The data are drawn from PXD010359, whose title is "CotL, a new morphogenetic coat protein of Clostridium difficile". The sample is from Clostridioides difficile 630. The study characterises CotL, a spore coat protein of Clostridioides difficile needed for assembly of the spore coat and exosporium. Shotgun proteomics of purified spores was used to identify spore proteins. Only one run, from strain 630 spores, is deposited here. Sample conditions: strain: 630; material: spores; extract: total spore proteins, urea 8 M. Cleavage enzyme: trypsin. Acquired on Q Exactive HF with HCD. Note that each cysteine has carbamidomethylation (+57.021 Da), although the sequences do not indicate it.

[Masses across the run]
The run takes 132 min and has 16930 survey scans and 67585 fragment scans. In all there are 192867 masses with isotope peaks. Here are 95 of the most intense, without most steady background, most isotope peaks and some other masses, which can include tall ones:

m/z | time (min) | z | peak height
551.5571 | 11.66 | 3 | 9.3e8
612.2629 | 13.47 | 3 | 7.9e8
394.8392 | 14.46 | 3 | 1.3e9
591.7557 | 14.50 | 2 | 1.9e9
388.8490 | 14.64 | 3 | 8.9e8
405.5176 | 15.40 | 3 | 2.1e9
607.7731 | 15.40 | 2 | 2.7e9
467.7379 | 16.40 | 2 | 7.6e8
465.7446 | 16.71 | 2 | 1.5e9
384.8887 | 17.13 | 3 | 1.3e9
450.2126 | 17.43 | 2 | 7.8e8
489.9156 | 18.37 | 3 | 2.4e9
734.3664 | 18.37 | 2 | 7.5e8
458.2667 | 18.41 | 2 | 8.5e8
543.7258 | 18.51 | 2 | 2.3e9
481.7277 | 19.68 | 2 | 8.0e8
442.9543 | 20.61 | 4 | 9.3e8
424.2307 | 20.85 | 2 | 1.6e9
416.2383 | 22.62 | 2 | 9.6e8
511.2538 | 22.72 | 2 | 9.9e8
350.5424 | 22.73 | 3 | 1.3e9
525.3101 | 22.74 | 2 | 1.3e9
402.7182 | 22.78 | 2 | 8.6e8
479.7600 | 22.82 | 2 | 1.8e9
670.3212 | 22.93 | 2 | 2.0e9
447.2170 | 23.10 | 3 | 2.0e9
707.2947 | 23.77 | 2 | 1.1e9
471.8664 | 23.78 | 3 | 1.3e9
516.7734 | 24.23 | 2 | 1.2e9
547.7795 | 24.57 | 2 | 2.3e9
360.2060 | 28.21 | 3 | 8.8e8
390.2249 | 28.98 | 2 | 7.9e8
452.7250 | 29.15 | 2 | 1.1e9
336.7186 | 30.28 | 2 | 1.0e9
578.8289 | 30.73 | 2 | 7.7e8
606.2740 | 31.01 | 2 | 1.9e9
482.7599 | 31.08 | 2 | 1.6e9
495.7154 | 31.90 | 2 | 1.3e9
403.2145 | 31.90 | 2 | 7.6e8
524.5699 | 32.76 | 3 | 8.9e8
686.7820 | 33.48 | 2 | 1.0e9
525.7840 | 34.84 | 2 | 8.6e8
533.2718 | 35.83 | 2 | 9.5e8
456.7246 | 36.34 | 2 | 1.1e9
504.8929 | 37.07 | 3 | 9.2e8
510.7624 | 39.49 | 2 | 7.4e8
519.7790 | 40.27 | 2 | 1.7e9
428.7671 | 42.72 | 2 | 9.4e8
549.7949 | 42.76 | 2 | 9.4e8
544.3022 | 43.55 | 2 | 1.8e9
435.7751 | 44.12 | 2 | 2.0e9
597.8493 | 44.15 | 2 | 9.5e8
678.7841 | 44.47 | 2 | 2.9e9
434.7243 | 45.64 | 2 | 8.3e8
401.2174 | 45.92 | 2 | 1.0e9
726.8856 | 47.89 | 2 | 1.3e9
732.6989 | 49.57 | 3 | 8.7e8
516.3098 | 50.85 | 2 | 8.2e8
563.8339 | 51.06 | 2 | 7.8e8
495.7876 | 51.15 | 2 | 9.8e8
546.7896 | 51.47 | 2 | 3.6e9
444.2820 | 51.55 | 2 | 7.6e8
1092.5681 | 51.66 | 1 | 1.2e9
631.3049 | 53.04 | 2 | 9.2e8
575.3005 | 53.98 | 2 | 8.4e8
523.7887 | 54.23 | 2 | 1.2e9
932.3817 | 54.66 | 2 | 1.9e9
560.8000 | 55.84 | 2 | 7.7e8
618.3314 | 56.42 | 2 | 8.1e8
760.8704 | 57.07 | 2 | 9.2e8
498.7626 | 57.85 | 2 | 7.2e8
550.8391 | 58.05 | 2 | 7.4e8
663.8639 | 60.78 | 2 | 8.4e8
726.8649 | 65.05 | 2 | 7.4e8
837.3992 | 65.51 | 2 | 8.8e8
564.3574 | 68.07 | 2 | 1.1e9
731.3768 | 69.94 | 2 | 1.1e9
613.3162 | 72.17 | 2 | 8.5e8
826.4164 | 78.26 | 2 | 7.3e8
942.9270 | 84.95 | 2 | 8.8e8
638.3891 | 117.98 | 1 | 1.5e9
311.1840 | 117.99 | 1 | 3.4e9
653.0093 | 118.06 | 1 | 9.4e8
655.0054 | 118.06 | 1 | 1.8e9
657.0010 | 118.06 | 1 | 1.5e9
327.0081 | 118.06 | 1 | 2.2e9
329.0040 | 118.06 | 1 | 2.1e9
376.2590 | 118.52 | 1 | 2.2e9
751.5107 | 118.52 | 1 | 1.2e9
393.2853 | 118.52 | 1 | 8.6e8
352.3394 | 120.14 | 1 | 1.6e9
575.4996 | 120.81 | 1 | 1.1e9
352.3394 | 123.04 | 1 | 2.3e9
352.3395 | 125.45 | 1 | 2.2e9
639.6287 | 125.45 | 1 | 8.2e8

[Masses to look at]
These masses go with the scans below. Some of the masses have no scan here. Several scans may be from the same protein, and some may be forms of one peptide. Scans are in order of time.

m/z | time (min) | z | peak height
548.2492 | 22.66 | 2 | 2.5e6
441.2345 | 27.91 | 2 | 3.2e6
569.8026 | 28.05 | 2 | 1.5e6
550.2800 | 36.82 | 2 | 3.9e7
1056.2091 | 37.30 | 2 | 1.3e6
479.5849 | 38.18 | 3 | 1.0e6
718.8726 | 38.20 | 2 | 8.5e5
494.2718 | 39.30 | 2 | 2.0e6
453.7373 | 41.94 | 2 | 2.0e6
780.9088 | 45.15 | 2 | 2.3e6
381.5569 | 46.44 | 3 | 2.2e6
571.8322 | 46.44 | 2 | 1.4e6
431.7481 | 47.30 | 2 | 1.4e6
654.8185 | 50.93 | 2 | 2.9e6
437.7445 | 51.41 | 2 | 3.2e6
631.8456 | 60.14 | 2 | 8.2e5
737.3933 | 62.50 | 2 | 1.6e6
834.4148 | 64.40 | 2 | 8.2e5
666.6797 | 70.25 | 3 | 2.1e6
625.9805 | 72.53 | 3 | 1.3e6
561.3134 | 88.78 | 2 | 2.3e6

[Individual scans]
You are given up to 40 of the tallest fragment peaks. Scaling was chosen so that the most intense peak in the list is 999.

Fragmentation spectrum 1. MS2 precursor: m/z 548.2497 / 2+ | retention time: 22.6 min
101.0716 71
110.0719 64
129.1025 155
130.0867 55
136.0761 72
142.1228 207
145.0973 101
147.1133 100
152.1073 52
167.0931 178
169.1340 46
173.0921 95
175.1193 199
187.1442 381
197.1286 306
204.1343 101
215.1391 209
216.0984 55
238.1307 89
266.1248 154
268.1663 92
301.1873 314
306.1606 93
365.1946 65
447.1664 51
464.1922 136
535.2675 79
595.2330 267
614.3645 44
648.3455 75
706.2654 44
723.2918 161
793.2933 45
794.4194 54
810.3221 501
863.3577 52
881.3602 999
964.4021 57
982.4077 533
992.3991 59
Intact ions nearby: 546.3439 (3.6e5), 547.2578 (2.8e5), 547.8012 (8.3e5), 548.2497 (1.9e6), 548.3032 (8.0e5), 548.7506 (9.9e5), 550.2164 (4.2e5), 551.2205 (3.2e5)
Rank 1: ITASQMCER
Estimated confidence: 0.99
Annotated peaks:
101.0716 71 imm Q
110.0719 64 ?
129.1025 155 ?
130.0867 55 ?
136.0761 72 ?
142.1228 207 ?
145.0973 101 TA-28 internal
147.1133 100 ?
152.1073 52 ?
167.0931 178 ?
169.1340 46 ?
173.0921 95 TA internal
175.1193 199 y1
187.1442 381 a2
197.1286 306 b2-18
204.1343 101 ?
215.1391 209 b2
216.0984 55 SQ internal
238.1307 89 ?
266.1248 154 ?
268.1663 92 b3-18
301.1873 314 ?
306.1606 93 ?
365.1946 65 ?
447.1664 51 y3-17
464.1922 136 y3
535.2675 79 ?
595.2330 267 y4
614.3645 44 ?
648.3455 75 ?
706.2654 44 y5-17
723.2918 161 y5
793.2933 45 y6-17
794.4194 54 ?
810.3221 501 y6
863.3577 52 y7-18
881.3602 999 y7
964.4021 57 y8-18
982.4077 533 y8
992.3991 59 ?

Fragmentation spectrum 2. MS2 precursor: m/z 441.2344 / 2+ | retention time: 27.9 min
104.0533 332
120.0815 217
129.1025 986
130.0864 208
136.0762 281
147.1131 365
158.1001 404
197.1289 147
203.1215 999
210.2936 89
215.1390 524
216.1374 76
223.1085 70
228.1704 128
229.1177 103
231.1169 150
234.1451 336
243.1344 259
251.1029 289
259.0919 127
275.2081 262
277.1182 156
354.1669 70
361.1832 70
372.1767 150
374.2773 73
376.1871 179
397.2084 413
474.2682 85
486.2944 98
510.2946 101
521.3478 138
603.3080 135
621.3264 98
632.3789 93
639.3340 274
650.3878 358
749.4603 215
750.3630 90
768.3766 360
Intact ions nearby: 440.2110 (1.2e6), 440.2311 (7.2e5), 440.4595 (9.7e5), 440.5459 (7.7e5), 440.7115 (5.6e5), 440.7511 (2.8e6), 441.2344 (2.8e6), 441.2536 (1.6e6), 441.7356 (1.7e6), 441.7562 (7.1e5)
Rank 1: IEEIYSK
Estimated confidence: 0.65
Next best: LEEIYSK (confidence 0.30)
These differ only by I and L, which have the same mass.
Annotated peaks (best match):
104.0533 332 ?
120.0815 217 ?
129.1025 986 y1-18
130.0864 208 y1-17
136.0762 281 imm Y
147.1131 365 y1
158.1001 404 ?
197.1289 147 ?
203.1215 999 ?
210.2936 89 ?
215.1390 524 a2
216.1374 76 y2-18
223.1085 70 ?
228.1704 128 ?
229.1177 103 ?
231.1169 150 ?
234.1451 336 y2
243.1344 259 b2
251.1029 289 ?
259.0919 127 ?
275.2081 262 ?
277.1182 156 ?
354.1669 70 b3-18
361.1832 70 ?
372.1767 150 b3
374.2773 73 ?
376.1871 179 ?
397.2084 413 y3
474.2682 85 ?
486.2944 98 ?
510.2946 101 y4
521.3478 138 ?
603.3080 135 ?
621.3264 98 y5-18
632.3789 93 ?
639.3340 274 y5
650.3878 358 ?
749.4603 215 ?
750.3630 90 y6-18
768.3766 360 y6
Likely interfering peptide: MVEFVKK/2 at m/z 440.75, with b2 231.12, y2 275.21, y3 374.28, y4 521.35, y5 650.39, y6 749.46

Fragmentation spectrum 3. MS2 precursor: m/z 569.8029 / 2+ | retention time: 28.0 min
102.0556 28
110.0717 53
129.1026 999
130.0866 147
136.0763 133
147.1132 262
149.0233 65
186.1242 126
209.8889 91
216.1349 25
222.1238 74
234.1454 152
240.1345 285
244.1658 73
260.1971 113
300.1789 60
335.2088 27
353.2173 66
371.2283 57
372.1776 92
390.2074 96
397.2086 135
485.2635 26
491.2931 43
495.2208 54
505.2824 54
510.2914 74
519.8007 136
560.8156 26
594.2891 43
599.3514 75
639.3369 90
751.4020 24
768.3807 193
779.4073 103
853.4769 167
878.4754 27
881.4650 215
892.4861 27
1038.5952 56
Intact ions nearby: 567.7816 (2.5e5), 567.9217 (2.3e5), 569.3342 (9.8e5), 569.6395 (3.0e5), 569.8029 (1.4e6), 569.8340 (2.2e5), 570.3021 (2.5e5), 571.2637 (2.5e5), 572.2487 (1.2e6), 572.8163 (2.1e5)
Rank 1: EKIEEIYSK
Estimated confidence: 0.65
Next best: EKLEEIYSK (confidence 0.30)
These differ only by I and L, which have the same mass.
Annotated peaks (best match):
102.0556 28 a1
110.0717 53 ?
129.1026 999 y1-18
130.0866 147 y1-17
136.0763 133 imm Y
147.1132 262 y1
149.0233 65 ?
186.1242 126 ?
209.8889 91 ?
216.1349 25 y2-18
222.1238 74 ?
234.1454 152 y2
240.1345 285 b2-18
244.1658 73 ?
260.1971 113 ?
300.1789 60 ?
335.2088 27 ?
353.2173 66 b3-18
371.2283 57 b3
372.1776 92 IEE internal
390.2074 96 ?
397.2086 135 y3
485.2635 26 IEEI internal
491.2931 43 ?
495.2208 54 ?
505.2824 54 y8^2+
510.2914 74 y4
519.8007 136 ?
560.8156 26 ?
594.2891 43 ?
599.3514 75 ?
639.3369 90 y5
751.4020 24 ?
768.3807 193 y6
779.4073 103 ?
853.4769 167 ?
878.4754 27 ?
881.4650 215 y7
892.4861 27 ?
1038.5952 56 ?
Likely interfering peptide: VGKDELHVLK/2 at m/z 569.33, with y2 260.20, b7 779.41, y7 853.48, b8 878.48, y9 1038.60

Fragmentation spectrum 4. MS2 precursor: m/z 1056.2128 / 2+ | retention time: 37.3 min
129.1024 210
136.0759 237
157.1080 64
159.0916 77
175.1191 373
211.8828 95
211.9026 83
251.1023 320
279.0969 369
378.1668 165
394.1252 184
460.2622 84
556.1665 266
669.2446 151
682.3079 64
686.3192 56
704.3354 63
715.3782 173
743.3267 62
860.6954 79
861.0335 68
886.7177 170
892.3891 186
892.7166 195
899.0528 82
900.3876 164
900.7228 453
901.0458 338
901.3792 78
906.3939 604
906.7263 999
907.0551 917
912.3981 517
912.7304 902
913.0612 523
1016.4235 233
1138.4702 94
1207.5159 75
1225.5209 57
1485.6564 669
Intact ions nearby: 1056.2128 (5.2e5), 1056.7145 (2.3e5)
Rank 1: unknown

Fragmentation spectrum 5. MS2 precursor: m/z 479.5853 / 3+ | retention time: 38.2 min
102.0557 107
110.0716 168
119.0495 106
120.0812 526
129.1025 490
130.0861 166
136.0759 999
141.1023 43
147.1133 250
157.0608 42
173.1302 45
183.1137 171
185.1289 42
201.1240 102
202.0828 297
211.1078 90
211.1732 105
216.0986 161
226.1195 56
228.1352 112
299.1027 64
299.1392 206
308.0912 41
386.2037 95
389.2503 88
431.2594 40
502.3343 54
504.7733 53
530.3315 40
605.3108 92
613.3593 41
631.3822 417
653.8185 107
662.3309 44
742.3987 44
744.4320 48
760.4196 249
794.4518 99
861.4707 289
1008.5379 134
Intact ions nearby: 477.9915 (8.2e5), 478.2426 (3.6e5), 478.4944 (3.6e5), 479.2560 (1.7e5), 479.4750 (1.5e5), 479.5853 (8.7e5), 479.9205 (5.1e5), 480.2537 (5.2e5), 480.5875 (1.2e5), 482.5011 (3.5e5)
Rank 1: LNSNFTEELNKK
Estimated confidence: 0.99
Annotated peaks:
102.0557 107 imm E
110.0716 168 ?
119.0495 106 ?
120.0812 526 imm F
129.1025 490 y1-18
130.0861 166 y1-17
136.0759 999 ?
141.1023 43 ?
147.1133 250 y1
157.0608 42 ?
173.1302 45 ?
183.1137 171 ?
185.1289 42 ?
201.1240 102 ?
202.0828 297 NS internal
211.1078 90 b2-17
211.1732 105 ?
216.0986 161 ?
226.1195 56 ?
228.1352 112 b2
299.1027 64 ?
299.1392 206 ?
308.0912 41 ?
386.2037 95 ?
389.2503 88 y3
431.2594 40 ?
502.3343 54 y4
504.7733 53 y8^2+
530.3315 40 ?
605.3108 92 y10^2+
613.3593 41 ?
631.3822 417 y5
653.8185 107 y11-17^2+
662.3309 44 y11^2+
742.3987 44 ?
744.4320 48 ?
760.4196 249 y6
794.4518 99 ?
861.4707 289 y7
1008.5379 134 y8

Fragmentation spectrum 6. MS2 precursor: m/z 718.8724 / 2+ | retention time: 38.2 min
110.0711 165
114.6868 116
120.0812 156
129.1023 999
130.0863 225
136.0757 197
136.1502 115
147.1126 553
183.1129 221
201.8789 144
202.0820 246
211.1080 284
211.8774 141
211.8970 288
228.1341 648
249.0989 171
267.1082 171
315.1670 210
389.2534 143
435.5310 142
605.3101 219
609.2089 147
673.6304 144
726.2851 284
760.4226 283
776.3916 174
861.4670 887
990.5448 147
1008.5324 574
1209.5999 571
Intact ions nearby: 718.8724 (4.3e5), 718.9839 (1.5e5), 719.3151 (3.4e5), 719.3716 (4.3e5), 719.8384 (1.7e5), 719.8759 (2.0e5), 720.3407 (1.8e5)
Same neutral mass as scan 5, at another charge and at about the same time. The peaks in common include scan 5's b2, y1, y3, y6, y7, y8 and y10^2+.
Rank 1: LNSNFTEELNKK
Estimated confidence: 0.99
Annotated peaks:
110.0711 165 ?
114.6868 116 ?
120.0812 156 imm F
129.1023 999 y1-18
130.0863 225 y1-17
136.0757 197 ?
136.1502 115 ?
147.1126 553 y1
183.1129 221 ?
201.8789 144 ?
202.0820 246 NS internal
211.1080 284 b2-17
211.8774 141 ?
211.8970 288 ?
228.1341 648 b2
249.0989 171 ?
267.1082 171 ?
315.1670 210 b3
389.2534 143 y3
435.5310 142 ?
605.3101 219 y10^2+
609.2089 147 ?
673.6304 144 ?
726.2851 284 ?
760.4226 283 y6
776.3916 174 ?
861.4670 887 y7
990.5448 147 ?
1008.5324 574 y8
1209.5999 571 y10

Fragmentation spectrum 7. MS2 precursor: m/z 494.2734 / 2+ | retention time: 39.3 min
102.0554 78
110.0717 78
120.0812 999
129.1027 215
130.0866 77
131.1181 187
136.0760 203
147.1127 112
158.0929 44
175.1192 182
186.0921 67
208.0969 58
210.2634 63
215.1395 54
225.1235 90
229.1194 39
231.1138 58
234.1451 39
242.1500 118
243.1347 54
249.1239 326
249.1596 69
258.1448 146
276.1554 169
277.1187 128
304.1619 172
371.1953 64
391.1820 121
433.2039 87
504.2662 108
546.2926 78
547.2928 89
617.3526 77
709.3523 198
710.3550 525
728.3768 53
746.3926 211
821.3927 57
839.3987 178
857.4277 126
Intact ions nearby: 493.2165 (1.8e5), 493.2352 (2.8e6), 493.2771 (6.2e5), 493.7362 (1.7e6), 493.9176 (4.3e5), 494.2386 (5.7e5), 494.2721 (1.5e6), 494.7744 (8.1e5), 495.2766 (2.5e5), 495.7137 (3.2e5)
Rank 1: LQEILDEK
Estimated confidence: 0.99
Annotated peaks:
102.0554 78 imm E
110.0717 78 ?
120.0812 999 ?
129.1027 215 y1-18
130.0866 77 y1-17
131.1181 187 ?
136.0760 203 ?
147.1127 112 y1
158.0929 44 ?
175.1192 182 ?
186.0921 67 ?
208.0969 58 ?
210.2634 63 ?
215.1395 54 ?
225.1235 90 b2-17
229.1194 39 ?
231.1138 58 ?
234.1451 39 ?
242.1500 118 b2
243.1347 54 ?
249.1239 326 ?
249.1596 69 ?
258.1448 146 y2-18
276.1554 169 y2
277.1187 128 ?
304.1619 172 ?
371.1953 64 b3
391.1820 121 y3
433.2039 87 ?
504.2662 108 y4
546.2926 78 ?
547.2928 89 ?
617.3526 77 y5
709.3523 198 ?
710.3550 525 ?
728.3768 53 y6-18
746.3926 211 y6
821.3927 57 ?
839.3987 178 ?
857.4277 126 y7-17

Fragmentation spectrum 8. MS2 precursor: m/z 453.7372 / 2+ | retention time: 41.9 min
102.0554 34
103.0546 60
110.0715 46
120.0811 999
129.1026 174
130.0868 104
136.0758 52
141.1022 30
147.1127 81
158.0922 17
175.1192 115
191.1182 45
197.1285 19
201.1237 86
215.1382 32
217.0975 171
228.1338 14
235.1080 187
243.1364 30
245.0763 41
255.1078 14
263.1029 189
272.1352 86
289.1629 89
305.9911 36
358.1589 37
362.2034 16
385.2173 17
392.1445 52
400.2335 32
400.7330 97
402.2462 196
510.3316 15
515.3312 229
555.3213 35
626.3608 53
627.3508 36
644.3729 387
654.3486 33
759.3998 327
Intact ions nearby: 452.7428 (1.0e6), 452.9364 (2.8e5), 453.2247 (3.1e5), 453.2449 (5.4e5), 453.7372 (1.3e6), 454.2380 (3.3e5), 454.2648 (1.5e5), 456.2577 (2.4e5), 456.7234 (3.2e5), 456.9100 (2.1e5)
Rank 1: FDELINR
Estimated confidence: 0.99
Annotated peaks:
102.0554 34 imm E
103.0546 60 ?
110.0715 46 ?
120.0811 999 imm F
129.1026 174 ?
130.0868 104 ?
136.0758 52 ?
141.1022 30 ?
147.1127 81 ?
158.0922 17 y1-17
175.1192 115 y1
191.1182 45 ?
197.1285 19 ?
201.1237 86 ?
215.1382 32 EL-28 internal
217.0975 171 ?
228.1338 14 IN internal
235.1080 187 a2
243.1364 30 EL internal
245.0763 41 DE internal
255.1078 14 ?
263.1029 189 b2
272.1352 86 y2-17
289.1629 89 y2
305.9911 36 ?
358.1589 37 DEL internal
362.2034 16 ?
385.2173 17 y3-17
392.1445 52 b3
400.2335 32 ?
400.7330 97 ?
402.2462 196 y3
510.3316 15 ?
515.3312 229 y4
555.3213 35 ?
626.3608 53 y5-18
627.3508 36 y5-17
644.3729 387 y5
654.3486 33 ?
759.3998 327 y6

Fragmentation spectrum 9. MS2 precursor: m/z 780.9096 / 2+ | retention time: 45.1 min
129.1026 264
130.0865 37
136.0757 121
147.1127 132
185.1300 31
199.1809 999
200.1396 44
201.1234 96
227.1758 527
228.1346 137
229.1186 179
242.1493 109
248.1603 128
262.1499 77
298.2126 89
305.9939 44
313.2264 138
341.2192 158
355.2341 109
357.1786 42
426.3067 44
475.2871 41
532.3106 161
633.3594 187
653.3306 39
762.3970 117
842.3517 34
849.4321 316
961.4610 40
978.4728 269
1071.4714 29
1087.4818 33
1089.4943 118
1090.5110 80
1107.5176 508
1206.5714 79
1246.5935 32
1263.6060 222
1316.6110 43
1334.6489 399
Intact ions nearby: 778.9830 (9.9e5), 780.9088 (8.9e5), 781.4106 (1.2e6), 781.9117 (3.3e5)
Rank 1: IIAGVEESETGNITK
Estimated confidence: 0.99
Annotated peaks:
129.1026 264 y1-18
130.0865 37 y1-17
136.0757 121 ?
147.1127 132 y1
185.1300 31 IA internal
199.1809 999 a2
200.1396 44 NI-28 internal
201.1234 96 VE-28 internal
227.1758 527 b2
228.1346 137 NI internal
229.1186 179 VE internal
242.1493 109 IAG internal
248.1603 128 y2
262.1499 77 ?
298.2126 89 b3
305.9939 44 ?
313.2264 138 ?
341.2192 158 IAGV internal
355.2341 109 b4
357.1786 42 AGVE internal
426.3067 44 ?
475.2871 41 y4
532.3106 161 y5
633.3594 187 y6
653.3306 39 ?
762.3970 117 y7
842.3517 34 ?
849.4321 316 y8
961.4610 40 ?
978.4728 269 y9
1071.4714 29 ?
1087.4818 33 ?
1089.4943 118 ?
1090.5110 80 ?
1107.5176 508 y10
1206.5714 79 ?
1246.5935 32 ?
1263.6060 222 y12
1316.6110 43 ?
1334.6489 399 y13

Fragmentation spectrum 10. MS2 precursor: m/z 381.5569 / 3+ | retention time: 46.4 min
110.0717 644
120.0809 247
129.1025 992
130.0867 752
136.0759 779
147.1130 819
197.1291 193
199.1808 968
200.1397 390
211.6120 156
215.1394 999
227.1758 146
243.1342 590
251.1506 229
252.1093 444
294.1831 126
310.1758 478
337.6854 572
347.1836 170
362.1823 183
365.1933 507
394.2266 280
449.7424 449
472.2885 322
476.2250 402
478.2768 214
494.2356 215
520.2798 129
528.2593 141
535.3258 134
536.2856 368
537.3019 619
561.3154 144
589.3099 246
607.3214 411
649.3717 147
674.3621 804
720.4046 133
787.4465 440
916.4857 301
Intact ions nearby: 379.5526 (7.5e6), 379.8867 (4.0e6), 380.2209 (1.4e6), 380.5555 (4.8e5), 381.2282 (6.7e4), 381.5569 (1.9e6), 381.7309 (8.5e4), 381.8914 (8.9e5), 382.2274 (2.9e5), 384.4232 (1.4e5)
Rank 1: IIEIHNIYK
Estimated confidence: 0.99
Annotated peaks:
110.0717 644 imm H
120.0809 247 ?
129.1025 992 y1-18
130.0867 752 y1-17
136.0759 779 imm Y
147.1130 819 y1
197.1291 193 ?
199.1808 968 a2
200.1397 390 ?
211.6120 156 ?
215.1394 999 IE-28 internal
227.1758 146 b2
243.1342 590 IE internal
251.1506 229 IH internal
252.1093 444 HN internal
294.1831 126 ?
310.1758 478 y2
337.6854 572 y5^2+
347.1836 170 ?
362.1823 183 ?
365.1933 507 IHN internal
394.2266 280 y6^2+
449.7424 449 y7-18^2+
472.2885 322 ?
476.2250 402 ?
478.2768 214 IHNI internal
494.2356 215 EIHN internal
520.2798 129 y4-17
528.2593 141 HNIY internal
535.3258 134 ?
536.2856 368 ?
537.3019 619 y4
561.3154 144 ?
589.3099 246 ?
607.3214 411 ?
649.3717 147 ?
674.3621 804 y5
720.4046 133 b6
787.4465 440 y6
916.4857 301 y7

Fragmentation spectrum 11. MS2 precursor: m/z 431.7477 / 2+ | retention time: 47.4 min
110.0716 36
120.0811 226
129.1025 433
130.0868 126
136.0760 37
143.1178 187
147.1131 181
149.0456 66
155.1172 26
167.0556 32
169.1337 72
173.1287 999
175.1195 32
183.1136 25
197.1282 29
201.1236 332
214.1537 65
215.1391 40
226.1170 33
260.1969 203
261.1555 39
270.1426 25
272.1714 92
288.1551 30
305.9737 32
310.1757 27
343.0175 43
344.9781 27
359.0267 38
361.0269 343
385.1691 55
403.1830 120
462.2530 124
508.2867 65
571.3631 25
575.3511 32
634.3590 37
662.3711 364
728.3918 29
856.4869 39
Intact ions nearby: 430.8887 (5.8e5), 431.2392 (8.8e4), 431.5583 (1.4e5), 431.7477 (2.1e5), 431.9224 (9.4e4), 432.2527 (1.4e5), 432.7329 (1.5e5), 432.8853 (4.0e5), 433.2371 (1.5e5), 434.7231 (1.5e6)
Rank 1: SLSISDIK
Estimated confidence: 0.85
Annotated peaks:
110.0716 36 ?
120.0811 226 ?
129.1025 433 y1-18
130.0868 126 y1-17
136.0760 37 ?
143.1178 187 ?
147.1131 181 y1
149.0456 66 ?
155.1172 26 ?
167.0556 32 ?
169.1337 72 ?
173.1287 999 a2
175.1195 32 ?
183.1136 25 b2-18
197.1282 29 ?
201.1236 332 b2
214.1537 65 ?
215.1391 40 ?
226.1170 33 ?
260.1969 203 y2
261.1555 39 ?
270.1426 25 b3-18
272.1714 92 ?
288.1551 30 b3
305.9737 32 ?
310.1757 27 ?
343.0175 43 ?
344.9781 27 ?
359.0267 38 ?
361.0269 343 ?
385.1691 55 ?
403.1830 120 SISD internal
462.2530 124 y4
508.2867 65 ?
571.3631 25 ?
575.3511 32 ?
634.3590 37 ?
662.3711 364 y6
728.3918 29 ?
856.4869 39 ?

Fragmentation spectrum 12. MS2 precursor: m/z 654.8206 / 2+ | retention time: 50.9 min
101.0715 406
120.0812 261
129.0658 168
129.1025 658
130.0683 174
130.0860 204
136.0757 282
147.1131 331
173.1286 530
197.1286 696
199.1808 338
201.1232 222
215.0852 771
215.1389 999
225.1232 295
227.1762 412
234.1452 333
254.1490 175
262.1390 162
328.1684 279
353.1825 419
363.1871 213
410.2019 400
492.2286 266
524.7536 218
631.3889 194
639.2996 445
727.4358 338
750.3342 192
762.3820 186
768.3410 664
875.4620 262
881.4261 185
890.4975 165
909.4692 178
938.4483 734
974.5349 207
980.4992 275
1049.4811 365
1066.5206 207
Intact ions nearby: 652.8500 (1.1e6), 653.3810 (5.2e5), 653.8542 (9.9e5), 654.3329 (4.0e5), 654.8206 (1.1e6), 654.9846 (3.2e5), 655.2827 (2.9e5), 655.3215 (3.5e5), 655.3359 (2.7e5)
Rank 1: EIQGIEFEESK
Estimated confidence: 0.99
Annotated peaks:
101.0715 406 imm Q
120.0812 261 imm F
129.0658 168 ?
129.1025 658 y1-18
130.0683 174 ?
130.0860 204 y1-17
136.0757 282 ?
147.1131 331 y1
173.1286 530 ?
197.1286 696 ?
199.1808 338 ?
201.1232 222 ?
215.0852 771 ?
215.1389 999 a2
225.1232 295 b2-18
227.1762 412 ?
234.1452 333 y2
254.1490 175 ?
262.1390 162 ?
328.1684 279 ?
353.1825 419 b3-18
363.1871 213 y3
410.2019 400 b4-18
492.2286 266 y4
524.7536 218 y9-18^2+
631.3889 194 ?
639.2996 445 y5
727.4358 338 ?
750.3342 192 y6-18
762.3820 186 ?
768.3410 664 y6
875.4620 262 ?
881.4261 185 y7
890.4975 165 ?
909.4692 178 ?
938.4483 734 y8
974.5349 207 ?
980.4992 275 ?
1049.4811 365 y9-17
1066.5206 207 ?

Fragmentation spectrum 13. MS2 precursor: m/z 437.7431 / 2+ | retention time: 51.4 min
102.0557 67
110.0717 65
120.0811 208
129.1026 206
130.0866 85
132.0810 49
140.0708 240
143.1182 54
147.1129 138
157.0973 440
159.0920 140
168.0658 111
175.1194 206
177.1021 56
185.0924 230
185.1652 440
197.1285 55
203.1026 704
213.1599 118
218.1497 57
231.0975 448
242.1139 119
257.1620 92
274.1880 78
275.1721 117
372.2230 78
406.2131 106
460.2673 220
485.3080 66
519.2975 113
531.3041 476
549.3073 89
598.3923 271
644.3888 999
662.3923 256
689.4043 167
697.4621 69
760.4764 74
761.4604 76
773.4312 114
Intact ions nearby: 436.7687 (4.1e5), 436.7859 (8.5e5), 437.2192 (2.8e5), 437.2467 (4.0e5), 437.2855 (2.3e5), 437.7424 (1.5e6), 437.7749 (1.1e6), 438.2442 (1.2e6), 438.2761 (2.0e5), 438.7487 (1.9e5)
Rank 1: TELAWVR
Estimated confidence: 0.99
Annotated peaks:
102.0557 67 imm E
110.0717 65 ?
120.0811 208 ?
129.1026 206 ?
130.0866 85 ?
132.0810 49 ?
140.0708 240 ?
143.1182 54 ?
147.1129 138 ?
157.0973 440 ?
159.0920 140 imm W
168.0658 111 ?
175.1194 206 y1
177.1021 56 ?
185.0924 230 ?
185.1652 440 ?
197.1285 55 ?
203.1026 704 a2
213.1599 118 ?
218.1497 57 ?
231.0975 448 b2
242.1139 119 ?
257.1620 92 y2-17
274.1880 78 y2
275.1721 117 ?
372.2230 78 ?
406.2131 106 ?
460.2673 220 y3
485.3080 66 ?
519.2975 113 ?
531.3041 476 y4
549.3073 89 ?
598.3923 271 ?
644.3888 999 y5
662.3923 256 ?
689.4043 167 ?
697.4621 69 ?
760.4764 74 ?
761.4604 76 ?
773.4312 114 y6

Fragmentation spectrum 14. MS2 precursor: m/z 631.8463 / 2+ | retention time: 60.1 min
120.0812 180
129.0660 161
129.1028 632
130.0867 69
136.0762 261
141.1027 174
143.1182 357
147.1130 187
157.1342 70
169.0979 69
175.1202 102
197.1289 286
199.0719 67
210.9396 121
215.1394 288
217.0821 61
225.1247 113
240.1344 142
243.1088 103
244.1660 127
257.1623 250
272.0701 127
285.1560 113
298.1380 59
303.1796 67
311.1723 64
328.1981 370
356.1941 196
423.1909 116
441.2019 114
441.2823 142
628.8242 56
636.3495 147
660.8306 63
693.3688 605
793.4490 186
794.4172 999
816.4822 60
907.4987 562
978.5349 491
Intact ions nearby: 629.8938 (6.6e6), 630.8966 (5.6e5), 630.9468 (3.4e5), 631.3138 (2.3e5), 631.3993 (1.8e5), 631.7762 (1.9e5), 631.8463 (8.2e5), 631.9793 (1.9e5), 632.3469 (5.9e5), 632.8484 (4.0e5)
Rank 1: GGGLALTGGYIAGR
Estimated confidence: 0.99
Annotated peaks:
120.0812 180 ?
129.0660 161 AG internal
129.1028 632 ?
130.0867 69 ?
136.0762 261 imm Y
141.1027 174 ?
143.1182 357 ?
147.1130 187 ?
157.1342 70 ?
169.0979 69 ?
175.1202 102 y1
197.1289 286 LT-18 internal
199.0719 67 ?
210.9396 121 ?
215.1394 288 LT internal
217.0821 61 ?
225.1247 113 ?
240.1344 142 ?
243.1088 103 ?
244.1660 127 ?
257.1623 250 a4
272.0701 127 ?
285.1560 113 b4
298.1380 59 ?
303.1796 67 y3
311.1723 64 ?
328.1981 370 a5
356.1941 196 b5
423.1909 116 ?
441.2019 114 ?
441.2823 142 ?
628.8242 56 ?
636.3495 147 y6
660.8306 63 ?
693.3688 605 y7
793.4490 186 ?
794.4172 999 y8
816.4822 60 ?
907.4987 562 y9
978.5349 491 y10

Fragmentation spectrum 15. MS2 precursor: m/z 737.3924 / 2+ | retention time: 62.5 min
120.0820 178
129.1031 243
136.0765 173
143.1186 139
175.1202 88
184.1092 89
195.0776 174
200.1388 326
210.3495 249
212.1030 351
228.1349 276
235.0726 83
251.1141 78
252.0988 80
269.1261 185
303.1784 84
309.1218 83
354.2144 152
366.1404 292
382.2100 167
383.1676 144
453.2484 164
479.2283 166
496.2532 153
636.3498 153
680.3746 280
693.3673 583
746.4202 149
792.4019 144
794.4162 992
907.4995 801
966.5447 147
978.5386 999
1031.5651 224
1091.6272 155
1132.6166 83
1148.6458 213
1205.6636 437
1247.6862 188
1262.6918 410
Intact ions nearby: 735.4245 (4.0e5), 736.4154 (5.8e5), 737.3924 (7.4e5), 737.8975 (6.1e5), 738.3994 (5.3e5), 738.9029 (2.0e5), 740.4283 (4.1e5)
Against scan 14, this peptide measures about 211.09 Da heavier. The peaks in common include scan 14's y1, y3, y6, y7, y8, y9 and y10. Shifted by that mass: scan 14's b4 to 496.25 (b6 here).
Rank 1: NPGGGLALTGGYIAGR
Estimated confidence: 0.99
Annotated peaks:
120.0820 178 ?
129.1031 243 ?
136.0765 173 imm Y
143.1186 139 ?
175.1202 88 y1
184.1092 89 a2
195.0776 174 b2-17
200.1388 326 ?
210.3495 249 ?
212.1030 351 b2
228.1349 276 GGL internal
235.0726 83 ?
251.1141 78 b3-18
252.0988 80 b3-17
269.1261 185 b3
303.1784 84 y3
309.1218 83 b4-17
354.2144 152 ?
366.1404 292 b5-17
382.2100 167 PGGGL internal
383.1676 144 b5
453.2484 164 PGGGLA internal
479.2283 166 b6-17
496.2532 153 b6
636.3498 153 y6
680.3746 280 b8
693.3673 583 y7
746.4202 149 ?
792.4019 144 ?
794.4162 992 y8
907.4995 801 y9
966.5447 147 ?
978.5386 999 y10
1031.5651 224 ?
1091.6272 155 y11
1132.6166 83 ?
1148.6458 213 y12
1205.6636 437 y13
1247.6862 188 ?
1262.6918 410 y14

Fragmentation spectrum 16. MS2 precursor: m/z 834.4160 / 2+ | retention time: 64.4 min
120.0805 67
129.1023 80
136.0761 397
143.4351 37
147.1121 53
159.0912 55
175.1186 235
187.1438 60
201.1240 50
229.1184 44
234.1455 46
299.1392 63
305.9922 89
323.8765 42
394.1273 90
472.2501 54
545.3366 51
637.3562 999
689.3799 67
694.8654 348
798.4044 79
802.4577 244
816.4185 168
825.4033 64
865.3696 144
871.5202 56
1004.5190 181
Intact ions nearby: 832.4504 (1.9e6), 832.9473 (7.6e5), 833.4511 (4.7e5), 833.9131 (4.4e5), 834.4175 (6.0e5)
Rank 1: YDDLRSDIIQCIR via the M+1 peak
Estimated confidence: 0.99
Annotated peaks:
120.0805 67 ?
129.1023 80 ?
136.0761 397 imm Y
143.4351 37 ?
147.1121 53 ?
159.0912 55 ?
175.1186 235 y1
187.1438 60 ?
201.1240 50 DL-28 internal
229.1184 44 DL internal
234.1455 46 ?
299.1392 63 ?
305.9922 89 ?
323.8765 42 ?
394.1273 90 b3
472.2501 54 DLRS internal
545.3366 51 ?
637.3562 999 y10^2+
689.3799 67 y5
694.8654 348 y11^2+
798.4044 79 ?
802.4577 244 y6
816.4185 168 ?
825.4033 64 parent-17^2+
865.3696 144 b7
871.5202 56 ?
1004.5190 181 y8

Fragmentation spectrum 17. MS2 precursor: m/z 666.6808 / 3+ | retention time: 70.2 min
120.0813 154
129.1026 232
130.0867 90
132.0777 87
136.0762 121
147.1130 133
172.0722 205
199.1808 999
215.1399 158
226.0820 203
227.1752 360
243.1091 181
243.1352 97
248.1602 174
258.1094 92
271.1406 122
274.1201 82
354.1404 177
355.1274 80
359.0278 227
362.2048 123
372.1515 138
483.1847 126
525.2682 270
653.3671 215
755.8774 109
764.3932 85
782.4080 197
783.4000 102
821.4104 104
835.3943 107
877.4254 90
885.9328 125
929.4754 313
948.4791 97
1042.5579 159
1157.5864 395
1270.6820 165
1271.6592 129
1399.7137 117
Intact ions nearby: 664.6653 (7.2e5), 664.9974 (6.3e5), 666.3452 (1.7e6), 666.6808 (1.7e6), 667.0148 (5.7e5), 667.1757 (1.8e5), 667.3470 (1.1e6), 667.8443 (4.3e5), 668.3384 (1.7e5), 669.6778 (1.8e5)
Rank 1: not identified

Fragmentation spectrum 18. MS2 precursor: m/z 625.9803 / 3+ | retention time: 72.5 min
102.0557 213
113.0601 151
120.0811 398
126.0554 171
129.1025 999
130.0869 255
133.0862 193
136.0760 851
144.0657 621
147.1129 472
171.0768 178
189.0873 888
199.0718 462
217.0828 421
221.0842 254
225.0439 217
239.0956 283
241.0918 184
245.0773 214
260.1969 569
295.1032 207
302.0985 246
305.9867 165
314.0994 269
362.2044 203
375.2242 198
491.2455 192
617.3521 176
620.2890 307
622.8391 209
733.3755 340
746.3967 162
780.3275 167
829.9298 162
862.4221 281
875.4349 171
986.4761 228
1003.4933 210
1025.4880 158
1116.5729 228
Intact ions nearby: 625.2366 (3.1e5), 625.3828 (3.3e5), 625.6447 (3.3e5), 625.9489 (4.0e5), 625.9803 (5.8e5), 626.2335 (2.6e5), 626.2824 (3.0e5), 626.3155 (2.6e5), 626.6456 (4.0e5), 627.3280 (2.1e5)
Rank 1: none found

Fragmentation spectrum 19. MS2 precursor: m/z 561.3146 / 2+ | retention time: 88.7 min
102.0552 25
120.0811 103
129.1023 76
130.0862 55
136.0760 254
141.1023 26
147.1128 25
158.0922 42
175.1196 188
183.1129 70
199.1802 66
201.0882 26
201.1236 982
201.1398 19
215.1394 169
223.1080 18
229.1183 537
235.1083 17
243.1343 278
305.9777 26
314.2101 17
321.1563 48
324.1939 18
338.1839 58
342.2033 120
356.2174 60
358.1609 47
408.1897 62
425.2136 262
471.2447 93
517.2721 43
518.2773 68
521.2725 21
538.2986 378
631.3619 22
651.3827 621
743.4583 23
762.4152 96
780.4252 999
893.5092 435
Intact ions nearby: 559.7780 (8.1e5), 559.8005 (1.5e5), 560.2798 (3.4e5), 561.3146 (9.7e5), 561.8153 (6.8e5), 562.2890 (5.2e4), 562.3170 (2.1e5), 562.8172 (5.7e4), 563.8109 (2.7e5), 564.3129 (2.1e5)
Rank 1: DLIELISYR
Estimated confidence: 0.99
Annotated peaks:
102.0552 25 imm E
120.0811 103 ?
129.1023 76 ?
130.0862 55 ?
136.0760 254 imm Y
141.1023 26 ?
147.1128 25 ?
158.0922 42 y1-17
175.1196 188 y1
183.1129 70 ?
199.1802 66 ?
201.0882 26 ?
201.1236 982 a2
201.1398 19 ?
215.1394 169 IE-28 internal
223.1080 18 ?
229.1183 537 b2
235.1083 17 ?
243.1343 278 IE internal
305.9777 26 ?
314.2101 17 a3
321.1563 48 y2-17
324.1939 18 b3-18
338.1839 58 y2
342.2033 120 b3
356.2174 60 LIE internal
358.1609 47 ?
408.1897 62 y3-17
425.2136 262 y3
471.2447 93 b4
517.2721 43 ?
518.2773 68 ?
521.2725 21 y4-17
538.2986 378 y4
631.3619 22 ?
651.3827 621 y5
743.4583 23 ?
762.4152 96 y6-18
780.4252 999 y6
893.5092 435 y7

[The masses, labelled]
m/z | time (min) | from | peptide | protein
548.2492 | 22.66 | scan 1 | ITASQMCER | ABC-type transport system, ATP-binding protein (Q18BS1)
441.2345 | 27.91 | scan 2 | IEEIYSK (I or L uncertain) | Aluminum resistance protein (Q187T3)
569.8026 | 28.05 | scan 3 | EKIEEIYSK (I or L uncertain) | Aluminum resistance protein (Q187T3)
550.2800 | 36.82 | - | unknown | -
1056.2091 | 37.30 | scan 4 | unknown | -
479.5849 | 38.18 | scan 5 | LNSNFTEELNKK | ABC-type transport system, ATP-binding protein (Q18BS1)
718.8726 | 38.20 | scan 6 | LNSNFTEELNKK | ABC-type transport system, ATP-binding protein (Q18BS1)
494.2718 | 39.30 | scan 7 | LQEILDEK | ABC-type transport system, ATP-binding protein (Q18BS1)
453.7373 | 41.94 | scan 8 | FDELINR | ABC-type transport system, ATP-binding protein (Q18BS1)
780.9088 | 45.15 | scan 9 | IIAGVEESETGNITK | ABC-type transport system, ATP-binding protein (Q18BS1)
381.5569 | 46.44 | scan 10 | IIEIHNIYK | ABC-type transport system, ATP-binding protein (Q18BS1)
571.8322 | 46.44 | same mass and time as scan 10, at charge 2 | IIEIHNIYK | ABC-type transport system, ATP-binding protein (Q18BS1)
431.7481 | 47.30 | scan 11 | SLSISDIK | Aluminum resistance protein (Q187T3)
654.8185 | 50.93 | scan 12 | EIQGIEFEESK | ABC-type transport system, ATP-binding protein (Q18BS1)
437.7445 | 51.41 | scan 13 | TELAWVR | ABC-type transport system, ATP-binding protein (Q18BS1)
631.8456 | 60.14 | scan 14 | GGGLALTGGYIAGR | Aluminum resistance protein (Q187T3)
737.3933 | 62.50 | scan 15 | NPGGGLALTGGYIAGR | Aluminum resistance protein (Q187T3)
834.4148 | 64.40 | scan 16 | YDDLRSDIIQCIR via the M+1 peak | Aluminum resistance protein (Q187T3)
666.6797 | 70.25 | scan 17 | unknown | -
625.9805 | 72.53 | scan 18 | unknown | -
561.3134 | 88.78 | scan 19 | DLIELISYR | Aluminum resistance protein (Q187T3)

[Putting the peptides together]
- Scans 1, 5, 6, 7, 8, 9, 10, 12 and 13: 8 peptides of ABC-type transport system, ATP-binding protein (CD630_14050, Q18BS1). These scans cover residues 48-62, 108-119, 266-272, 289-295, 317-325, 417-425, 530-540 and 604-611 of its 639 residues.
- Scans 2, 3, 11, 14, 15, 16 and 19: 7 peptides of Aluminum resistance protein (CD630_19730, Q187T3). These scans cover residues 76-84, 189-196, 241-256, 258-266 and 322-334 of its 426 residues.